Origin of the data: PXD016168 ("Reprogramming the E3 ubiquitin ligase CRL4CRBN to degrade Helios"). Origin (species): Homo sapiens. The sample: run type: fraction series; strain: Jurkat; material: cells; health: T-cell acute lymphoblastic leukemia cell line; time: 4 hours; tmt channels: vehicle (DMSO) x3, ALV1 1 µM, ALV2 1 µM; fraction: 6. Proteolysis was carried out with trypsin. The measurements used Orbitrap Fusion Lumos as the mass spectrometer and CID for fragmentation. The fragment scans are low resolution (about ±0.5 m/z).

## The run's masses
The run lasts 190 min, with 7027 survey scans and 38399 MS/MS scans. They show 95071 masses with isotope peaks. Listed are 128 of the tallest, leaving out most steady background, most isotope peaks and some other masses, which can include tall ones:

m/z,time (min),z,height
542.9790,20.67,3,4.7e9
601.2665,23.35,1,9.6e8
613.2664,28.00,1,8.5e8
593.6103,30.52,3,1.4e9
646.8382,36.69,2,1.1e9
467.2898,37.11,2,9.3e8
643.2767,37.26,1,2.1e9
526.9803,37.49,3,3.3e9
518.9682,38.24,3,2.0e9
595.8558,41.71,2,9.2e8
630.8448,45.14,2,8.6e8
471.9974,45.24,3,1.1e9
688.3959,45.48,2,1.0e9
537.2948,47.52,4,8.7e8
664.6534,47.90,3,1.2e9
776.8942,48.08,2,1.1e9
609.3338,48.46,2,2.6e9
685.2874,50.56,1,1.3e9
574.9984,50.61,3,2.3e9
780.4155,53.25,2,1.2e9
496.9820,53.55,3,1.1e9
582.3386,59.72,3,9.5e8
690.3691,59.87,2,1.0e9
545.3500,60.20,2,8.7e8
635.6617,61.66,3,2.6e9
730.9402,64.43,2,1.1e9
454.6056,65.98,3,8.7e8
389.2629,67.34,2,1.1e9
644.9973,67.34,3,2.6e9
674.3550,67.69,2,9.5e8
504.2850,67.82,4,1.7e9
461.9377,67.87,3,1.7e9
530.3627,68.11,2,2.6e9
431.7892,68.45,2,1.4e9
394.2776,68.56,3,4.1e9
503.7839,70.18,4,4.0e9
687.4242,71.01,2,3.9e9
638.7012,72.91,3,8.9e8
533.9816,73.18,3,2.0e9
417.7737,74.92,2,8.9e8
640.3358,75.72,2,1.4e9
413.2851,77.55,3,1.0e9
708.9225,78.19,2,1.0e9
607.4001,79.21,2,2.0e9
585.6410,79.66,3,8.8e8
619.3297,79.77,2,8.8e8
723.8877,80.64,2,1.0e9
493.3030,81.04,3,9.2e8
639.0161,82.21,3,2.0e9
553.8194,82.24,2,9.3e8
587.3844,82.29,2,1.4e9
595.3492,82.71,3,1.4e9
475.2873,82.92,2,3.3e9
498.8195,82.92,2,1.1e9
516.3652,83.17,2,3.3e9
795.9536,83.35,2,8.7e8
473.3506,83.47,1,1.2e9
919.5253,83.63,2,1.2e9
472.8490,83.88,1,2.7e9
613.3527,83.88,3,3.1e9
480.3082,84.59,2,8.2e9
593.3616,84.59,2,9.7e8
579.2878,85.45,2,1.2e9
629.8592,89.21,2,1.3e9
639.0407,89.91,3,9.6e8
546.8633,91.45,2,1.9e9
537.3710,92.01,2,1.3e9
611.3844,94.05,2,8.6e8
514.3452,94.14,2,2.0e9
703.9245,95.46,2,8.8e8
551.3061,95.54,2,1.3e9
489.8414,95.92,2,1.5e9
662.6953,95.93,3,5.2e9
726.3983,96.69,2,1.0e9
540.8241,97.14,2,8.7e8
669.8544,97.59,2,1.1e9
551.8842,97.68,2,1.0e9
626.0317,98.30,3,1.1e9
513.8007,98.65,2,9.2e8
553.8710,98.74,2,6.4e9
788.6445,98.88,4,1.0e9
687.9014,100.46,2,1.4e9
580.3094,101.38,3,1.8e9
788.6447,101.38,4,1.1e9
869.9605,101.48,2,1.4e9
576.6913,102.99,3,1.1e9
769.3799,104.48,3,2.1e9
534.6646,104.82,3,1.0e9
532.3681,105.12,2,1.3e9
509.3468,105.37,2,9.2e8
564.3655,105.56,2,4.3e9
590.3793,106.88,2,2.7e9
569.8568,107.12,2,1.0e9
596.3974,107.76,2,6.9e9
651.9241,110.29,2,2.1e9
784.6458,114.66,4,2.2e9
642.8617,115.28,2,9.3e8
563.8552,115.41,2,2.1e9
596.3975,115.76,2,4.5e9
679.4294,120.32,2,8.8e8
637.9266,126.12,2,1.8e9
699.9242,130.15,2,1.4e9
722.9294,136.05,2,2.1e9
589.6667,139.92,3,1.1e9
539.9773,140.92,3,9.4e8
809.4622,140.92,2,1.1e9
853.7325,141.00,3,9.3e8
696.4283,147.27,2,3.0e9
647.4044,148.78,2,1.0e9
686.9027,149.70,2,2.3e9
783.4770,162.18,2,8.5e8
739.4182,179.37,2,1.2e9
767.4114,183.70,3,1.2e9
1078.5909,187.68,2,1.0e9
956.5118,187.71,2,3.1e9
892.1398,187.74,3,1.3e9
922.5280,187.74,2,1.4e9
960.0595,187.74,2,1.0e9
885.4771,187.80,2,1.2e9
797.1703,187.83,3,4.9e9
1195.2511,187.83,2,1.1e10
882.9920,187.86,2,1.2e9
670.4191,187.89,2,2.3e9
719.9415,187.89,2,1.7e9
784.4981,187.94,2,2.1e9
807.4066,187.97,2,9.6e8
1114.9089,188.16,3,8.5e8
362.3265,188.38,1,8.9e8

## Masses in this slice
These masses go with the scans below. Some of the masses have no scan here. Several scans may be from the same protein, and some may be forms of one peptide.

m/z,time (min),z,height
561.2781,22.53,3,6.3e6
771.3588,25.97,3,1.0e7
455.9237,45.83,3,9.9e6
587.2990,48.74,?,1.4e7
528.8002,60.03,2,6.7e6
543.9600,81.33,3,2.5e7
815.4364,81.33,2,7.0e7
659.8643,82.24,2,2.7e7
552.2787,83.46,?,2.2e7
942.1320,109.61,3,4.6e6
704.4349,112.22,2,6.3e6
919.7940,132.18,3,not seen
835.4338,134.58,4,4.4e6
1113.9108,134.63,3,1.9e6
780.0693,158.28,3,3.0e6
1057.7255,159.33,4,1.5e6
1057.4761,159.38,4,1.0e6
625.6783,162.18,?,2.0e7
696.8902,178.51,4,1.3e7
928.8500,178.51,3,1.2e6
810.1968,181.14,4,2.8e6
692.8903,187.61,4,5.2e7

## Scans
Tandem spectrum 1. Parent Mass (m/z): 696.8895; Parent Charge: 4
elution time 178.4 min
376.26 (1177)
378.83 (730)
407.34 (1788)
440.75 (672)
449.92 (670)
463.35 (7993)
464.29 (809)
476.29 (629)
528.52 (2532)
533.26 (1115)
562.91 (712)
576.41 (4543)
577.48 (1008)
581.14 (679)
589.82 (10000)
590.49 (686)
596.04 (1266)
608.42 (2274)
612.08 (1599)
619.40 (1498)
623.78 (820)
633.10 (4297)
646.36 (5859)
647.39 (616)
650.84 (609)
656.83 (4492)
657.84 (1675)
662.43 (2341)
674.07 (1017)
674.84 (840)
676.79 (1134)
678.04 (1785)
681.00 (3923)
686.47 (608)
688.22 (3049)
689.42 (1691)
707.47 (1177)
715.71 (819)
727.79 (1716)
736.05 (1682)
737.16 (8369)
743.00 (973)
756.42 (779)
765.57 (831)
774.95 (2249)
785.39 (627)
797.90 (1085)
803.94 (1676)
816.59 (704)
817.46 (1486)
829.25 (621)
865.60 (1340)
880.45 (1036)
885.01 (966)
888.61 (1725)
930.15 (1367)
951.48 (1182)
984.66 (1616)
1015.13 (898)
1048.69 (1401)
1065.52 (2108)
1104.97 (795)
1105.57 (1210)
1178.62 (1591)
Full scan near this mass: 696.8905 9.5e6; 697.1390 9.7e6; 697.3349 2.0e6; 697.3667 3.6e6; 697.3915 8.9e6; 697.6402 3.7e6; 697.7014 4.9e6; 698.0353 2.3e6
Top hit: [+229.1629]-YLLHGLEC[+57.0215]VVAM[+15.9949]HQAQLISK[+229.1629] 0.99
Protein: Eukaryotic translation initiation factor 5 (EIF5, P55010)
Identified fragments:
ion	m/z
y1	376.26
y2	463.35
y3	576.41
y5	817.46
y6	888.61
y10++	686.47
y11++	736.05
y13++	865.60
y14++	930.15
y16++	1015.13
b3	619.40
b4	756.42
b4++	378.83
b5++	407.34
b7++	528.52
b8++	608.42
b10++	707.47
b11++	743.00
b12++	816.59
b13++	885.01
b13+++	590.49
b14+++	633.10
b15++	984.66
b15+++	656.83
b16++	1048.69
b17++	1105.57
b17+++	737.16
b18+++	774.95
b19+++	803.94
y2 isotope	464.29
y3 isotope	577.48

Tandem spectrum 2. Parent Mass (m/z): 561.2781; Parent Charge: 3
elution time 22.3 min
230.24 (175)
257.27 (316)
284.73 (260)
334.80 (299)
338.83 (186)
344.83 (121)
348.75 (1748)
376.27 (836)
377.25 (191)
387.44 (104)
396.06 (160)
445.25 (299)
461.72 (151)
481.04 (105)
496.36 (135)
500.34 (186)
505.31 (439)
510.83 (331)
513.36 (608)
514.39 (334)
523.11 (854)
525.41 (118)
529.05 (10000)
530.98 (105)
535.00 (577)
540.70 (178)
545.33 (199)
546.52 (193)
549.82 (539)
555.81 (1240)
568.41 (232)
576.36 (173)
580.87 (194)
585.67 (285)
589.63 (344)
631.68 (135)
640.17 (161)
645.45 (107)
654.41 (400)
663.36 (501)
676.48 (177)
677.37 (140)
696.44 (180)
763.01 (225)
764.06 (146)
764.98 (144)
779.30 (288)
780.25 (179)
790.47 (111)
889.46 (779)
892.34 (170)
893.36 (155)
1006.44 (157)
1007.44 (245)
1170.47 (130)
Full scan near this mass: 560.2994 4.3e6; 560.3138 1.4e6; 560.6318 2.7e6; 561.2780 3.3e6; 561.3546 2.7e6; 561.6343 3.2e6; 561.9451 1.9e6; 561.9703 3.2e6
Top hit: [+229.1629]-C[+57.0215]DGC[+57.0215]GLNYHK[+229.1629] 0.99
Protein: Serine/threonine-protein kinase D2 (PRKD2, Q9BZL6)
Identified fragments:
ion	m/z
y1	376.27
y2	513.36
y2++	257.27
y8++	589.63
b2	505.31
b5	779.30
y1 isotope	377.25
b5 isotope	780.25

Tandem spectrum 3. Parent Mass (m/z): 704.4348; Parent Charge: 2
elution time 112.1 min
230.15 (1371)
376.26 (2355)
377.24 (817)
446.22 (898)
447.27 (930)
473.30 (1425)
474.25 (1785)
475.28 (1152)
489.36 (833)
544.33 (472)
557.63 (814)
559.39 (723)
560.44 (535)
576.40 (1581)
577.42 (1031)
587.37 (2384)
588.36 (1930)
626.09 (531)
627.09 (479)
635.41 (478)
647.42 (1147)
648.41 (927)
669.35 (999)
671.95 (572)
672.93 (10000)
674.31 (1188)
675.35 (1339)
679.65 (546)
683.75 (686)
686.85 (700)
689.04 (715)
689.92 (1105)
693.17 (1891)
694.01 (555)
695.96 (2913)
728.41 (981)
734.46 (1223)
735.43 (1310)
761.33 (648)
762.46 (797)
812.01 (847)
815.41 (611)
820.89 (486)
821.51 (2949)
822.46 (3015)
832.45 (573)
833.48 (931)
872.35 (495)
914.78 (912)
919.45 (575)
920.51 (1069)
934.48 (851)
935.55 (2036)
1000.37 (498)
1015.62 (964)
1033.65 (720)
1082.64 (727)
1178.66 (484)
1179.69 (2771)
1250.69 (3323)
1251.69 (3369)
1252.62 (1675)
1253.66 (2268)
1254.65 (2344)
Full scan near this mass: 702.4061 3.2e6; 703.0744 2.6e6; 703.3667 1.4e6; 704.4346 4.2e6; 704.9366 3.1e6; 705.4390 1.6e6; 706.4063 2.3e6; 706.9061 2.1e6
Top hit: [+229.1629]-PFLSSASLK[+229.1629] 0.99
Protein: Rho guanine nucleotide exchange factor 18 (ARHGEF18, Q6ZSZ5)
Identified fragments:
ion	m/z
y1	376.26
y2	489.36
y3	576.40
y4	647.42
y5	734.46
y6	821.51
y7	934.48
b2	474.25
b3	587.37
b4	674.31
b5	761.33
b6	832.45
b7	919.45
b6-NH3	815.41
a2	446.22
y1 isotope	377.24

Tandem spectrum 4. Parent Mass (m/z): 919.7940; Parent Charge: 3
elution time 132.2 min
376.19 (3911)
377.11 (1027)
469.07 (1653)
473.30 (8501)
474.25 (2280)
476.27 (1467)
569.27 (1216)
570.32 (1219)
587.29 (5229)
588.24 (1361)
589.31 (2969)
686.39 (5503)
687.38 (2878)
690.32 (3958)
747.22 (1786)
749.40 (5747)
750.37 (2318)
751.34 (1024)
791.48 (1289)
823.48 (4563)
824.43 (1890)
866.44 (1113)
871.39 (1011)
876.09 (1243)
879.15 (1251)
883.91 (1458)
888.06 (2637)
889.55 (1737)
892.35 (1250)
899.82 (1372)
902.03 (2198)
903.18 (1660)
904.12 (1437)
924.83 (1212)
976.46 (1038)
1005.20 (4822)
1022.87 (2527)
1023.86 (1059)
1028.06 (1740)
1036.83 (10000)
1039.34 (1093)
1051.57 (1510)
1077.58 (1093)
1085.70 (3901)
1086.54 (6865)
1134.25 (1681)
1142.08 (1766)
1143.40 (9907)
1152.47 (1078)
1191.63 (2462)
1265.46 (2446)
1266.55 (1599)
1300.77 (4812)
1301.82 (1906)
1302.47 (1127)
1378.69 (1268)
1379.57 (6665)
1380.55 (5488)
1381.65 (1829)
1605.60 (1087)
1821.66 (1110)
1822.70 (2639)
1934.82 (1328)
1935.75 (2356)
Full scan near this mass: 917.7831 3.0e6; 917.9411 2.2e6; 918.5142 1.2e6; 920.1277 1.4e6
Top hit: [+229.1629]-FVLC[+57.0215]PEC[+57.0215]EN[+0.9840]PETDLHVNPK[+229.1629] 0.85
Protein: Eukaryotic translation initiation factor 5 (EIF5, P55010)
Identified fragments:
ion	m/z
y1	376.19
y2	473.30
y3	587.29
y4	686.39
y5	823.48
y7	1051.57
y8	1152.47
y10	1378.69
y11++	747.22
y13++	892.35
y15++	1005.20
b2	476.27
b3	589.31
b4	749.40
b9	1379.57
b11	1605.60
b13	1821.66
b14	1934.82
b15++	1036.83
b17++	1143.40
b18++	1191.63
y3-H2O	569.27
y3-NH3	570.32
b9++ or y10++	690.32
y2 isotope	474.25
y3 isotope	588.24
y4 isotope	687.38
b4 isotope	750.37
y5 isotope	824.43
b9 isotope	1380.55

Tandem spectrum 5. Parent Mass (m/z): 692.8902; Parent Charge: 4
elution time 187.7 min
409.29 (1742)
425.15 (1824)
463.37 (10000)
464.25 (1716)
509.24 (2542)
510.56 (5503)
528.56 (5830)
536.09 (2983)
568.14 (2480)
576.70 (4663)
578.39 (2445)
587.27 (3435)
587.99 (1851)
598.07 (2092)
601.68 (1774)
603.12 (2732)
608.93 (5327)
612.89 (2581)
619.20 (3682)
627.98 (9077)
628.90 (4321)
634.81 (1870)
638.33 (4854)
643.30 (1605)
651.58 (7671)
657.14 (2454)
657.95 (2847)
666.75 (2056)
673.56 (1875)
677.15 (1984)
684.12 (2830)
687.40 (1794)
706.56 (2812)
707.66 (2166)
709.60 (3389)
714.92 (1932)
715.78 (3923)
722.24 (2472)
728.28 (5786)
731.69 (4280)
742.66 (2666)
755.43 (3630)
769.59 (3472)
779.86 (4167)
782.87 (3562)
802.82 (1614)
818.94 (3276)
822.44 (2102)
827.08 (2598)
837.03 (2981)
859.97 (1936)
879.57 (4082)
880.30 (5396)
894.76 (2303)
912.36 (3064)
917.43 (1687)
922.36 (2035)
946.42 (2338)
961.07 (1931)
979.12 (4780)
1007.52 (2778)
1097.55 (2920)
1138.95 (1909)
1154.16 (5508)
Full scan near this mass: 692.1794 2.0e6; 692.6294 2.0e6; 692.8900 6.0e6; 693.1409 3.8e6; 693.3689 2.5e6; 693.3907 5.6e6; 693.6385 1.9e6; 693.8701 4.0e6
Against scan 1, this peptide measures about 16.00 Da lighter. The peaks in common include that scan's b7++, y2 and y3. Shifted by that mass, divided by the ion's charge: that scan's b14+++ to 627.98, b17++ to 1097.55, y11++ to 728.28, y14++ to 922.36, y16++ to 1007.52.
Top hit: [+229.1629]-YLLHGLEC[+57.0215]VVAMHQAQLISK[+229.1629] 0.95
Protein: Eukaryotic translation initiation factor 5 (EIF5, P55010)
Identified fragments:
ion	m/z
y2	463.37
y3	576.70
y7++	509.24
y9++	643.30
y11++	728.28
y14++	922.36
y16++	1007.52
y18+++	755.43
b7++	528.56
b9++	657.95
b14+++	627.98
b17++	1097.55
y2 isotope	464.25

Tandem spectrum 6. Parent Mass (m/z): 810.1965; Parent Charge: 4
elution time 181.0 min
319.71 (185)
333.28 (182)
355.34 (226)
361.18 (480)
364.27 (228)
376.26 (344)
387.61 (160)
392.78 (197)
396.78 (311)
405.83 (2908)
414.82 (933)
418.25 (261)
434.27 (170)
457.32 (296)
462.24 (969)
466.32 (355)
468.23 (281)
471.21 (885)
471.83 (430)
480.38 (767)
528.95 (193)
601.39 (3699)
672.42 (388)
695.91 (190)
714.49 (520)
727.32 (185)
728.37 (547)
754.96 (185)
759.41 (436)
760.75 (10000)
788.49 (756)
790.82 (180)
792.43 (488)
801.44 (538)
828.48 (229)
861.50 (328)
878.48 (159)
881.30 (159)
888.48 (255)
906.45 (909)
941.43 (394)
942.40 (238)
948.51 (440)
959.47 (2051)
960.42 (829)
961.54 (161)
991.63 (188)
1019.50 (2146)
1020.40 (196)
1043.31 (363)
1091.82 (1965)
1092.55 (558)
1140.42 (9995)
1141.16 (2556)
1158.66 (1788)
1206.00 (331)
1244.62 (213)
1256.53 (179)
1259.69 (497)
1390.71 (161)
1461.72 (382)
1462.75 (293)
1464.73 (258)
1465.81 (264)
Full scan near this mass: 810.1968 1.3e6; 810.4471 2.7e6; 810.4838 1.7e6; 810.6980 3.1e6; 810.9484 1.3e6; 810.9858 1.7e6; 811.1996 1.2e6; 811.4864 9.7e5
Top hit: [+229.1629]-THSTATMPPPINPILASLQHNSILTPTR 0.90
Protein: Ubiquitin-associated protein 1 (UBAP1, Q9NZ09)
Identified fragments:
ion	m/z
y19++	1043.31
y21++	1140.42
y21+++	760.75
y22++	1206.00
b2	468.23
b5++	364.27
b6	828.48
b6++	414.82
b7	959.47
b7++	480.38
y4-NH3	457.32
b6-H2O++	405.83
b7-H2O	941.43
b7-H2O++	471.21
y20++ or b19-H2O++	1091.82
b7-H2O isotope	942.40
b7 isotope	960.42

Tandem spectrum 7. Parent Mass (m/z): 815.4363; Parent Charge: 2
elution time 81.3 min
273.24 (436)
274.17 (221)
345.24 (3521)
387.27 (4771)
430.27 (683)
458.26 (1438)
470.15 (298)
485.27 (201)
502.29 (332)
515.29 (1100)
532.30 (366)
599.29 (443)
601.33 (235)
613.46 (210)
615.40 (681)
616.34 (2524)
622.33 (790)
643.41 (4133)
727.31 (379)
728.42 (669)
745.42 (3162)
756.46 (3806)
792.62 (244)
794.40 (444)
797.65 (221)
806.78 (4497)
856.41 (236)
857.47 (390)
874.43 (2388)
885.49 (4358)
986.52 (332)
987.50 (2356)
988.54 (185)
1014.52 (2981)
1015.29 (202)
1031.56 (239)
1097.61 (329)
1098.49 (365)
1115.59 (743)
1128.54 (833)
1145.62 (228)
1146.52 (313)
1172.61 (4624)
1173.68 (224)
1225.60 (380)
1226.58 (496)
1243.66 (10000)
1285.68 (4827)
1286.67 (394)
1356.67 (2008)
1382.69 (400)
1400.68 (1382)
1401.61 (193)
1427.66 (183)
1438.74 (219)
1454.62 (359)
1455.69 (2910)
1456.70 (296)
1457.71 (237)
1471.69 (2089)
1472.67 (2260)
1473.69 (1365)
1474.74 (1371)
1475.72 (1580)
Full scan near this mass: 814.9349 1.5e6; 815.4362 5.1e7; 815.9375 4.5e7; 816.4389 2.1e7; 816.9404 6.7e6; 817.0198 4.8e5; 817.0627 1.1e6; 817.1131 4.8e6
Top hit: [+229.1629]-DLGQIEENDLVR 0.99
Protein: Disco-interacting protein 2 homolog B (DIP2B, Q9P265)
Identified fragments:
ion	m/z
y2	274.17
y3	387.27
y4	502.29
y5	616.34
y6	745.42
y7	874.43
y8	987.50
y9	1115.59
y10	1172.61
y11	1285.68
b1	345.24
b2	458.26
b3	515.29
b4	643.41
b5	756.46
b6	885.49
b7	1014.52
b8	1128.54
b9	1243.66
b10	1356.67
b11	1455.69
y5-NH3	599.29
y6-H2O	727.31
y7-H2O	856.41
y9-H2O	1097.61
y9-NH3	1098.49
b9-H2O	1225.60
b9-NH3	1226.58
b11-NH3	1438.74
a2	430.27
a4	615.40
a7	986.52
precursor-H2O++	806.78
y8 isotope	988.54
y10 isotope	1173.68
y11 isotope	1286.67
b11 isotope	1456.70

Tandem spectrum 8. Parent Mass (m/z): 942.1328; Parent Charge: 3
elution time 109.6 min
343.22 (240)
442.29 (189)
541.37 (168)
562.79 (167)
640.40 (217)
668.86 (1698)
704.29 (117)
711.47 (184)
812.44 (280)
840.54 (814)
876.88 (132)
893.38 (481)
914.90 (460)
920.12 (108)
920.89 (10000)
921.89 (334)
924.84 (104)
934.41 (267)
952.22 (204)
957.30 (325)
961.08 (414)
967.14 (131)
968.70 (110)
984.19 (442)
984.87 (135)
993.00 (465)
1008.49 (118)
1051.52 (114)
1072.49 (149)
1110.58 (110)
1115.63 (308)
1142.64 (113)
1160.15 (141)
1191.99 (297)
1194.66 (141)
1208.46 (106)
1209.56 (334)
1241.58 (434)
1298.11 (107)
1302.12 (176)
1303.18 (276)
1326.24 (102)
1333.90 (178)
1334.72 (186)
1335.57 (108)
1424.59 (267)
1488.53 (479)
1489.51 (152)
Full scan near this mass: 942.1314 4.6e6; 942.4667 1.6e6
Top hit: [+229.1629]-IVVVAEQRPDASEEDSFQWM[+15.9949]SR 0.99
Protein: Disco-interacting protein 2 homolog B (DIP2B, Q9P265)
Identified fragments:
ion	m/z
y7	957.30
y12	1488.53
y16++	993.00
y20++	1191.99
y21++	1241.58
b1	343.22
b3	541.37
b4	640.40
b5	711.47
b6	840.54
b10++	668.86
b15++	934.41
b18++	1115.63
y12 isotope	1489.51

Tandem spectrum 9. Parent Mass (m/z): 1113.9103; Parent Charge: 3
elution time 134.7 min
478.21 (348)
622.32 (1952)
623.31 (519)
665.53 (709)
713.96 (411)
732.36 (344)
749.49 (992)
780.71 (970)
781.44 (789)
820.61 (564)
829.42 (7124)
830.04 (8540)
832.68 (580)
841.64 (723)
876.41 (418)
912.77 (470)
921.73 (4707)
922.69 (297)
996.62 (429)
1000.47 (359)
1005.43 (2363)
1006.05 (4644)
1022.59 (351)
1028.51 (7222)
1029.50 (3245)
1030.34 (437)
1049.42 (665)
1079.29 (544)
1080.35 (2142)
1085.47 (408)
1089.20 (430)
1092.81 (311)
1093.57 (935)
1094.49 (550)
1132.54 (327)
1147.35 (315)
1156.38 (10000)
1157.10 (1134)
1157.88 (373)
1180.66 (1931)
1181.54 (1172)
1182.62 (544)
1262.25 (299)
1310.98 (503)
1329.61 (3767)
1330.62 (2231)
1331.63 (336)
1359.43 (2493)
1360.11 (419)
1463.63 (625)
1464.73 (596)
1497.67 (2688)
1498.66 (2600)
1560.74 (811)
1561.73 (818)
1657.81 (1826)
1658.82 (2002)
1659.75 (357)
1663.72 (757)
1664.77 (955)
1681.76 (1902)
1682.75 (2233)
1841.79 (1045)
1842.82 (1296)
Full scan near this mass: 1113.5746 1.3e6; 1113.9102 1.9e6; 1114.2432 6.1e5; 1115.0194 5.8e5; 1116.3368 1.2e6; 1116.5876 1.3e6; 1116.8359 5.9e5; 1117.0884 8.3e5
Top hit: [+229.1629]-HSPAPPPDPGFPAPSPPPADSPSEGFSLK[+229.1629] isolated at M+1 0.99
Protein: Rho guanine nucleotide exchange factor 18 (ARHGEF18, Q6ZSZ5)
Identified fragments:
ion	m/z
y8	1093.57
y9	1180.66
y12	1463.63
y12++	732.36
y13	1560.74
y13++	780.71
y14	1657.81
y14++	829.42
y16	1841.79
y16++	921.73
y18++	1005.43
y19++	1079.29
y21++	1156.38
y23++	1262.25
y25++	1359.43
b4	622.32
b8	1028.51
b11	1329.61
b11++	665.53
b12++	713.96
b13	1497.67
b13++	749.49
b15	1681.76
b15++	841.64
b19++	1022.59
b20++	1080.35
b15-H2O	1663.72
a8	1000.47
b4 isotope	623.31
b8 isotope	1029.50
y8 isotope	1094.49
y9 isotope	1181.54
b11 isotope	1330.62
y12 isotope	1464.73
b13 isotope	1498.66
y13 isotope	1561.73
y14 isotope	1658.82
b15 isotope	1682.75
y16 isotope	1842.82

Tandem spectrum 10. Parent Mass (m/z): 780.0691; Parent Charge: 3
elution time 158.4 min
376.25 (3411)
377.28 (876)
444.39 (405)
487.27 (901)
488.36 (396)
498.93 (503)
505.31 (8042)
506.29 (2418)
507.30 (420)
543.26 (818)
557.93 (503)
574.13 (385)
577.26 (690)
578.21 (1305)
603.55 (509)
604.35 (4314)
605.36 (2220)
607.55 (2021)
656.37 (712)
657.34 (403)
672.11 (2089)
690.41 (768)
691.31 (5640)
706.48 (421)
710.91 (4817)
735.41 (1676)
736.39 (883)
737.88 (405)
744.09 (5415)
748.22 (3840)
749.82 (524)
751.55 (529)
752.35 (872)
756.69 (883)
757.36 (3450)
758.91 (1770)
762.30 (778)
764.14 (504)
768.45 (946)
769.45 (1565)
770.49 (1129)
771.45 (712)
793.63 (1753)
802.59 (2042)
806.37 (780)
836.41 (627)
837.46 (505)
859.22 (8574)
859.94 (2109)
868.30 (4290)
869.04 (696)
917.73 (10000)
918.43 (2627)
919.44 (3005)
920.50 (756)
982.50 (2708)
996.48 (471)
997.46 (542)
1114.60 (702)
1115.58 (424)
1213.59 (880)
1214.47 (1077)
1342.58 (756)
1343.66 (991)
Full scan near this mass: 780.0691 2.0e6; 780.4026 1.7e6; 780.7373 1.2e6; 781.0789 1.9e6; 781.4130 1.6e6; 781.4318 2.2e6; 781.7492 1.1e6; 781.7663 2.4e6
Top hit: [+229.1629]-DVVLIDDDVEC[+57.0215]TMVEK[+229.1629] 0.99
Protein: Protein kinase C delta type (PRKCD, Q05655)
Identified fragments:
ion	m/z
y1	376.25
y2	505.31
y3	604.35
y4	735.41
y5	836.41
y6	996.48
y6++	498.93
y15++	997.46
b2	444.39
b3	543.26
b4	656.37
b5	769.45
b8	1114.60
b8++	557.93
b9	1213.59
b9++	607.55
b10	1342.58
b10++	672.11
b11++	752.35
b12++	802.59
b13++	868.30
b14++	917.73
y2-H2O	487.27
b5-H2O	751.55
b12-H2O++	793.63
b13-H2O++	859.22
y1 isotope	377.28
y2 isotope	506.29
y3 isotope	605.36
b4 isotope	657.34
y4 isotope	736.39
b8 isotope	1115.58

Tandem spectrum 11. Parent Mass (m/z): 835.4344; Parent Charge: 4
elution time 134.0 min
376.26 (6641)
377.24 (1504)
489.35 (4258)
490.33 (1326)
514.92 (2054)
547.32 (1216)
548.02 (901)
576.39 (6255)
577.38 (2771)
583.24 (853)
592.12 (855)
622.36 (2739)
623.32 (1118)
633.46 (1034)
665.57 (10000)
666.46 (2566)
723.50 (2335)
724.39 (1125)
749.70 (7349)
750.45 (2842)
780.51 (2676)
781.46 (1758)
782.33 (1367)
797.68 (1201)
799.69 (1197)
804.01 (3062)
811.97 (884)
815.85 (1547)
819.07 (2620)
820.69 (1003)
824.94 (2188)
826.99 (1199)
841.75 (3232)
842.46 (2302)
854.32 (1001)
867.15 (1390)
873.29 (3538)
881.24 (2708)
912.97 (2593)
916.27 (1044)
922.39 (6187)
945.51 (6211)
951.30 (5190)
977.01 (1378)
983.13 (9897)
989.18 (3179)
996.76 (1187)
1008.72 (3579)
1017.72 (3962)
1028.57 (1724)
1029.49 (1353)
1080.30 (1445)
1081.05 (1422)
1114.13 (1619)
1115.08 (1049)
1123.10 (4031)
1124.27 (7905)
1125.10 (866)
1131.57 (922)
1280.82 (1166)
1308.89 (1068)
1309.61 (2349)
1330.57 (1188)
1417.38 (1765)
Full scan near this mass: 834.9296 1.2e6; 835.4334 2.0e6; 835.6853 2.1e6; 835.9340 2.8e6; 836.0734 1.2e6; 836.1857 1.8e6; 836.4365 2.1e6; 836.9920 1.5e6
Top hit: [+229.1629]-HSPAPPPDPGFPAPSPPPADSPSEGFSLK[+229.1629] 0.99
Protein: Rho guanine nucleotide exchange factor 18 (ARHGEF18, Q6ZSZ5)
Identified fragments:
ion	m/z
y1	376.26
y2	489.35
y3	576.39
y4	723.50
y5	780.51
y8++	547.32
y15++	873.29
b4	622.36
b8	1028.57
b8++	514.92
b11++	665.57
b13++	749.70
b15++	841.75
b20++	1080.30
b25++	1308.89
y1 isotope	377.24
y2 isotope	490.33
y3 isotope	577.38
b4 isotope	623.32
y4 isotope	724.39
y5 isotope	781.46
b8 isotope	1029.49

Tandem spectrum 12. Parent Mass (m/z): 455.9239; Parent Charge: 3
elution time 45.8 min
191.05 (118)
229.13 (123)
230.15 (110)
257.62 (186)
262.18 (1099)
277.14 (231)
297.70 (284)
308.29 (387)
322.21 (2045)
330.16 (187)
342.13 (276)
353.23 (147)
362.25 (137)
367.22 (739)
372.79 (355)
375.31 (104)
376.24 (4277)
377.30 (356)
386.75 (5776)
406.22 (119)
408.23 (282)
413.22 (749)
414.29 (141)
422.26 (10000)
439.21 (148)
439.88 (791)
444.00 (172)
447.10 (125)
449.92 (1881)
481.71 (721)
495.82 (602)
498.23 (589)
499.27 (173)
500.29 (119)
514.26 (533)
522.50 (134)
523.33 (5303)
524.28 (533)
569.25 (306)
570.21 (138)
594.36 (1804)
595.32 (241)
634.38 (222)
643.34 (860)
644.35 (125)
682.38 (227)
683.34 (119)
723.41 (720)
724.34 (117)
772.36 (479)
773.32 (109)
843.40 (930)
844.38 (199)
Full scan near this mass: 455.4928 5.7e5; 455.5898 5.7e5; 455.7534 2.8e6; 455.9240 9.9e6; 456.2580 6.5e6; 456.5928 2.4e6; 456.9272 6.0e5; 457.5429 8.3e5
Top hit: [+229.1629]-HFEEAFK[+229.1629] 0.99
Protein: Nuclear valosin-containing protein-like (NVL, O15381)
Identified fragments:
ion	m/z
y1	376.24
y2	523.33
y2++	262.18
y3	594.36
y3++	297.70
y4	723.41
b1	367.22
b2	514.26
b3	643.34
b3++	322.21
b4	772.36
b4++	386.75
b5	843.40
b5++	422.26
b6++	495.82
b5-H2O++	413.22
precursor-H2O+++	449.92
y1 isotope	377.30
y2 isotope	524.28
y3 isotope	595.32
b3 isotope	644.35
y4 isotope	724.34
b4 isotope	773.32
b5 isotope	844.38

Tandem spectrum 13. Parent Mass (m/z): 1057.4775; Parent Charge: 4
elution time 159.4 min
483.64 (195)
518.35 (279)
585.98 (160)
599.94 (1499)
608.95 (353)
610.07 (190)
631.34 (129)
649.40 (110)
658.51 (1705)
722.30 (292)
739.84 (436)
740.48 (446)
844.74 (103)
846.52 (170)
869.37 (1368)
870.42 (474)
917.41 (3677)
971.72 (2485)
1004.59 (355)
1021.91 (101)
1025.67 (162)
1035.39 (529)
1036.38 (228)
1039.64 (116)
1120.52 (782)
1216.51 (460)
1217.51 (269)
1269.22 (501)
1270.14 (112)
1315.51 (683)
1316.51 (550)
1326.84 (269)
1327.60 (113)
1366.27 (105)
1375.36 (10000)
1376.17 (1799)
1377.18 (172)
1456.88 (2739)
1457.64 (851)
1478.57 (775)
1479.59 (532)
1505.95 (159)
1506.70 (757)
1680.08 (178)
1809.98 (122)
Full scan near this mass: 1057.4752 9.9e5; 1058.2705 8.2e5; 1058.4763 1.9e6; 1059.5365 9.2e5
Top hit: [+229.1629]-ATC[+57.0215]C[+57.0215]FPSYVYPDPTQEETYPSNILSHEQSNFC[+57.0215]R 0.90
Protein: Centrosomal P4.1-associated protein (CPAP, Q9HC77)
Identified fragments:
ion	m/z
y21++	1269.22
y22++	1326.84
y23++	1375.36
y23+++	917.41
y24++	1456.88
y24+++	971.72
y25+++	1004.59
b4	722.30
b5	869.37
b8	1216.51
b8++	608.95
b9	1315.51
b9++	658.51
b10	1478.57
b10++	739.84
b7-H2O	1035.39
b8-H2O++	599.94
b5 isotope	870.42
b7-H2O isotope	1036.38
b8 isotope	1217.51
b9 isotope	1316.51
b10 isotope	1479.59

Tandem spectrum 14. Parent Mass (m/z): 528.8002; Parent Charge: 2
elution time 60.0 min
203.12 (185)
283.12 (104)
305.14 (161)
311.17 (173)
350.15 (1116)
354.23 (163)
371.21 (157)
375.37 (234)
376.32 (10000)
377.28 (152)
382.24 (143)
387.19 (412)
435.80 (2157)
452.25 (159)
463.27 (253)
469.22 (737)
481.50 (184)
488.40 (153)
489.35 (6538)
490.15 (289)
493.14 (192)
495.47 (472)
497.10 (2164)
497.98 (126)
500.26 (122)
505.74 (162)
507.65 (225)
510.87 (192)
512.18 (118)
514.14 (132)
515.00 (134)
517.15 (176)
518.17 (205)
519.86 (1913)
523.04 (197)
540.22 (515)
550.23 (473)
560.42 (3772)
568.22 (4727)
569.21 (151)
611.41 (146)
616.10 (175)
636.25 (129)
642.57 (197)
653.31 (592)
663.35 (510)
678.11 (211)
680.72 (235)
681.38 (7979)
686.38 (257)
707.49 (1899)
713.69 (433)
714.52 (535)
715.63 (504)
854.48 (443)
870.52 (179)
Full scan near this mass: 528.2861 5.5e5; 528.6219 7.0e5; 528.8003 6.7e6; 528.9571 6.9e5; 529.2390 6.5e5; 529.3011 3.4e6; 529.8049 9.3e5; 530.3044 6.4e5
Top hit: GEYFAIK[+229.1629] 0.99
Protein: Protein kinase C delta type (PRKCD, Q05655)
Identified fragments:
ion	m/z
y1	376.32
y2	489.35
y3	560.42
y4	707.49
y5++	435.80
b3	350.15
b4	497.10
b5	568.22
b6	681.38
b5-H2O	550.23
b6-H2O	663.35
a4	469.22
a5	540.22
a6	653.31
precursor-H2O++	519.86
y1 isotope	377.28
b4 isotope	497.98
b5 isotope	569.21

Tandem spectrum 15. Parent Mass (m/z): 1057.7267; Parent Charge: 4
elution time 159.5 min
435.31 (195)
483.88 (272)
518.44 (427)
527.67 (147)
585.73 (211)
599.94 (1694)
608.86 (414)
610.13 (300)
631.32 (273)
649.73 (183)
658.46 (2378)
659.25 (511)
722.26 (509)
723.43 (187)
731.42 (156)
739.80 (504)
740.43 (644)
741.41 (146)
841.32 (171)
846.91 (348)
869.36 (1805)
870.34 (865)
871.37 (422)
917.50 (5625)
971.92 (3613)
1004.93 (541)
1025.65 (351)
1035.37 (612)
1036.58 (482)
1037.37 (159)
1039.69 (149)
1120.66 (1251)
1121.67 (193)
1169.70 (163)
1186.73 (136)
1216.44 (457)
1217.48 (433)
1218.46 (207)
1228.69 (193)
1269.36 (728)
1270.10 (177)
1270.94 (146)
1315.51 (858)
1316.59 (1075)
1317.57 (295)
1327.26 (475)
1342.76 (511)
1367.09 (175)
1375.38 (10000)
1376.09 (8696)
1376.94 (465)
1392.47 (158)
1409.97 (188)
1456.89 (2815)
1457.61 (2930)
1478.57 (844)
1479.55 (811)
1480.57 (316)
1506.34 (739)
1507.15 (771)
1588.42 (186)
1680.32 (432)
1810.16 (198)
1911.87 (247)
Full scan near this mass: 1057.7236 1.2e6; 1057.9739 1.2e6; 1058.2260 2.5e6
Top hit: [+229.1629]-ATC[+57.0215]C[+57.0215]FPSYVYPDPTQEETYPSNILSHEQSNFC[+57.0215]R isolated at M+1 0.55
Protein: Centrosomal P4.1-associated protein (CPAP, Q9HC77), if the peptide is right
Identified fragments:
ion	m/z
y21++	1269.36
y23++	1375.38
y23+++	917.50
y24++	1456.89
y24+++	971.92
y25++	1506.34
y28+++	1120.66
b4	722.26
b5	869.36
b8	1216.44
b9	1315.51
b9++	658.46
b10	1478.57
b7-H2O	1035.37
b8-H2O++	599.94
b4 isotope	723.43
b5 isotope	870.34
b8 isotope	1217.48
b10 isotope	1479.55

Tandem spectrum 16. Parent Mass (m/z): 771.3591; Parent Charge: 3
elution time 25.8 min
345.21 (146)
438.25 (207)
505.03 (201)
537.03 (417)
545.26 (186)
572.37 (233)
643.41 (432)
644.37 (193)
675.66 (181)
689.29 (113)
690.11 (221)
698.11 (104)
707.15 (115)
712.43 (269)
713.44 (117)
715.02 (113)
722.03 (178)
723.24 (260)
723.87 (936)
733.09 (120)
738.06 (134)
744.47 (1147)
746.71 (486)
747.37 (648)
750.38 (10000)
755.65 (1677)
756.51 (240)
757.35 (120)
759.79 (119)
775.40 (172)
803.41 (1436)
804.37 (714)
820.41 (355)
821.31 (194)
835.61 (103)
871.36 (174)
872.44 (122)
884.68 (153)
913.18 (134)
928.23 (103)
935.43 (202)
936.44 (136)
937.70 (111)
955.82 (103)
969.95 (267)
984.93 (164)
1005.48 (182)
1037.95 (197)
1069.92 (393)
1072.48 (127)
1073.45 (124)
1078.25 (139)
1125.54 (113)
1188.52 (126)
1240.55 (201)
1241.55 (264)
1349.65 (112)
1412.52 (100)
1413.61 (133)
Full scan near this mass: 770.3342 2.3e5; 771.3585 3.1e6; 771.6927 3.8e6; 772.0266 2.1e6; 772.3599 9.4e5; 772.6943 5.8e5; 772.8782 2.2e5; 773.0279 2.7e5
Top hit: [+229.1629]-DLGGAC[+57.0215]PPQDHDM[+15.9949]QGLAER 0.99
Protein: Serine/threonine-protein kinase D2 (PRKD2, Q9BZL6)
Identified fragments:
ion	m/z
y8	935.43
y9	1072.48
y9++	537.03
y13++	755.65
b4	572.37
b5	643.41
b6	803.41
b9	1125.54
b10	1240.55
b5 isotope	644.37
b6 isotope	804.37
y8 isotope	936.44

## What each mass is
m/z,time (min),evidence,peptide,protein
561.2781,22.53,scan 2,[+229.1629]-C[+57.0215]DGC[+57.0215]GLNYHK[+229.1629],PRKD2
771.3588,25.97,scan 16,[+229.1629]-DLGGAC[+57.0215]PPQDHDM[+15.9949]QGLAER,PRKD2
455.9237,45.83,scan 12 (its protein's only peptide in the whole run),[+229.1629]-HFEEAFK[+229.1629],NVL (rests on one peptide)
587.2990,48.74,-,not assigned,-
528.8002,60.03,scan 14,GEYFAIK[+229.1629],PRKCD
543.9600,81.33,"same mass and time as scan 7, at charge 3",[+229.1629]-DLGQIEENDLVR,DIP2B
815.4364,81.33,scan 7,[+229.1629]-DLGQIEENDLVR,DIP2B
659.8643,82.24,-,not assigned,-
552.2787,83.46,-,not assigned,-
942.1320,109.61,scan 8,[+229.1629]-IVVVAEQRPDASEEDSFQWM[+15.9949]SR,DIP2B
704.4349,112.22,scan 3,[+229.1629]-PFLSSASLK[+229.1629],ARHGEF18
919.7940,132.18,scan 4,[+229.1629]-FVLC[+57.0215]PEC[+57.0215]EN[+0.9840]PETDLHVNPK[+229.1629],EIF5
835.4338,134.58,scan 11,[+229.1629]-HSPAPPPDPGFPAPSPPPADSPSEGFSLK[+229.1629],ARHGEF18
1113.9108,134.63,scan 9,[+229.1629]-HSPAPPPDPGFPAPSPPPADSPSEGFSLK[+229.1629] isolated at M+1,ARHGEF18
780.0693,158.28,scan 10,[+229.1629]-DVVLIDDDVEC[+57.0215]TMVEK[+229.1629],PRKCD
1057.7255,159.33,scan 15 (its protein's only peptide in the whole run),[+229.1629]-ATC[+57.0215]C[+57.0215]FPSYVYPDPTQEETYPSNILSHEQSNFC[+57.0215]R isolated at M+1 (uncertain),"CPAP, if the peptide is right (rests on one peptide)"
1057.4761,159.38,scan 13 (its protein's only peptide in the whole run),[+229.1629]-ATC[+57.0215]C[+57.0215]FPSYVYPDPTQEETYPSNILSHEQSNFC[+57.0215]R,CPAP (rests on one peptide)
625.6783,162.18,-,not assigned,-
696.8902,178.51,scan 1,[+229.1629]-YLLHGLEC[+57.0215]VVAM[+15.9949]HQAQLISK[+229.1629],EIF5
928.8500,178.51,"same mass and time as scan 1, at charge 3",[+229.1629]-YLLHGLEC[+57.0215]VVAM[+15.9949]HQAQLISK[+229.1629],EIF5
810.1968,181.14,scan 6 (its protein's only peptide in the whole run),[+229.1629]-THSTATMPPPINPILASLQHNSILTPTR,UBAP1 (rests on one peptide)
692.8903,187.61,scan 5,[+229.1629]-YLLHGLEC[+57.0215]VVAMHQAQLISK[+229.1629],EIF5

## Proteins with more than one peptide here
- Scans 1, 4 and 5: 2 peptides of Eukaryotic translation initiation factor 5 (EIF5, P55010). These scans cover residues 96-114 and 313-332 of its 431 residues.
- Scans 2 and 16: 2 peptides of Serine/threonine-protein kinase D2 (PRKD2, Q9BZL6). These scans cover residues 169-178 and 856-874 of its 878 residues.
- Scans 3, 9 and 11: 2 peptides of Rho guanine nucleotide exchange factor 18 (ARHGEF18, Q6ZSZ5). These scans cover residues 318-326 and 1298-1326 of its 1361 residues.
- Scans 7 and 8: 2 peptides of Disco-interacting protein 2 homolog B (DIP2B, Q9P265). These scans cover residues 859-880 and 975-986 of its 1576 residues.
- Scans 10 and 14: 2 peptides of Protein kinase C delta type (PRKCD, Q05655). These scans cover residues 372-378 and 383-398 of its 676 residues.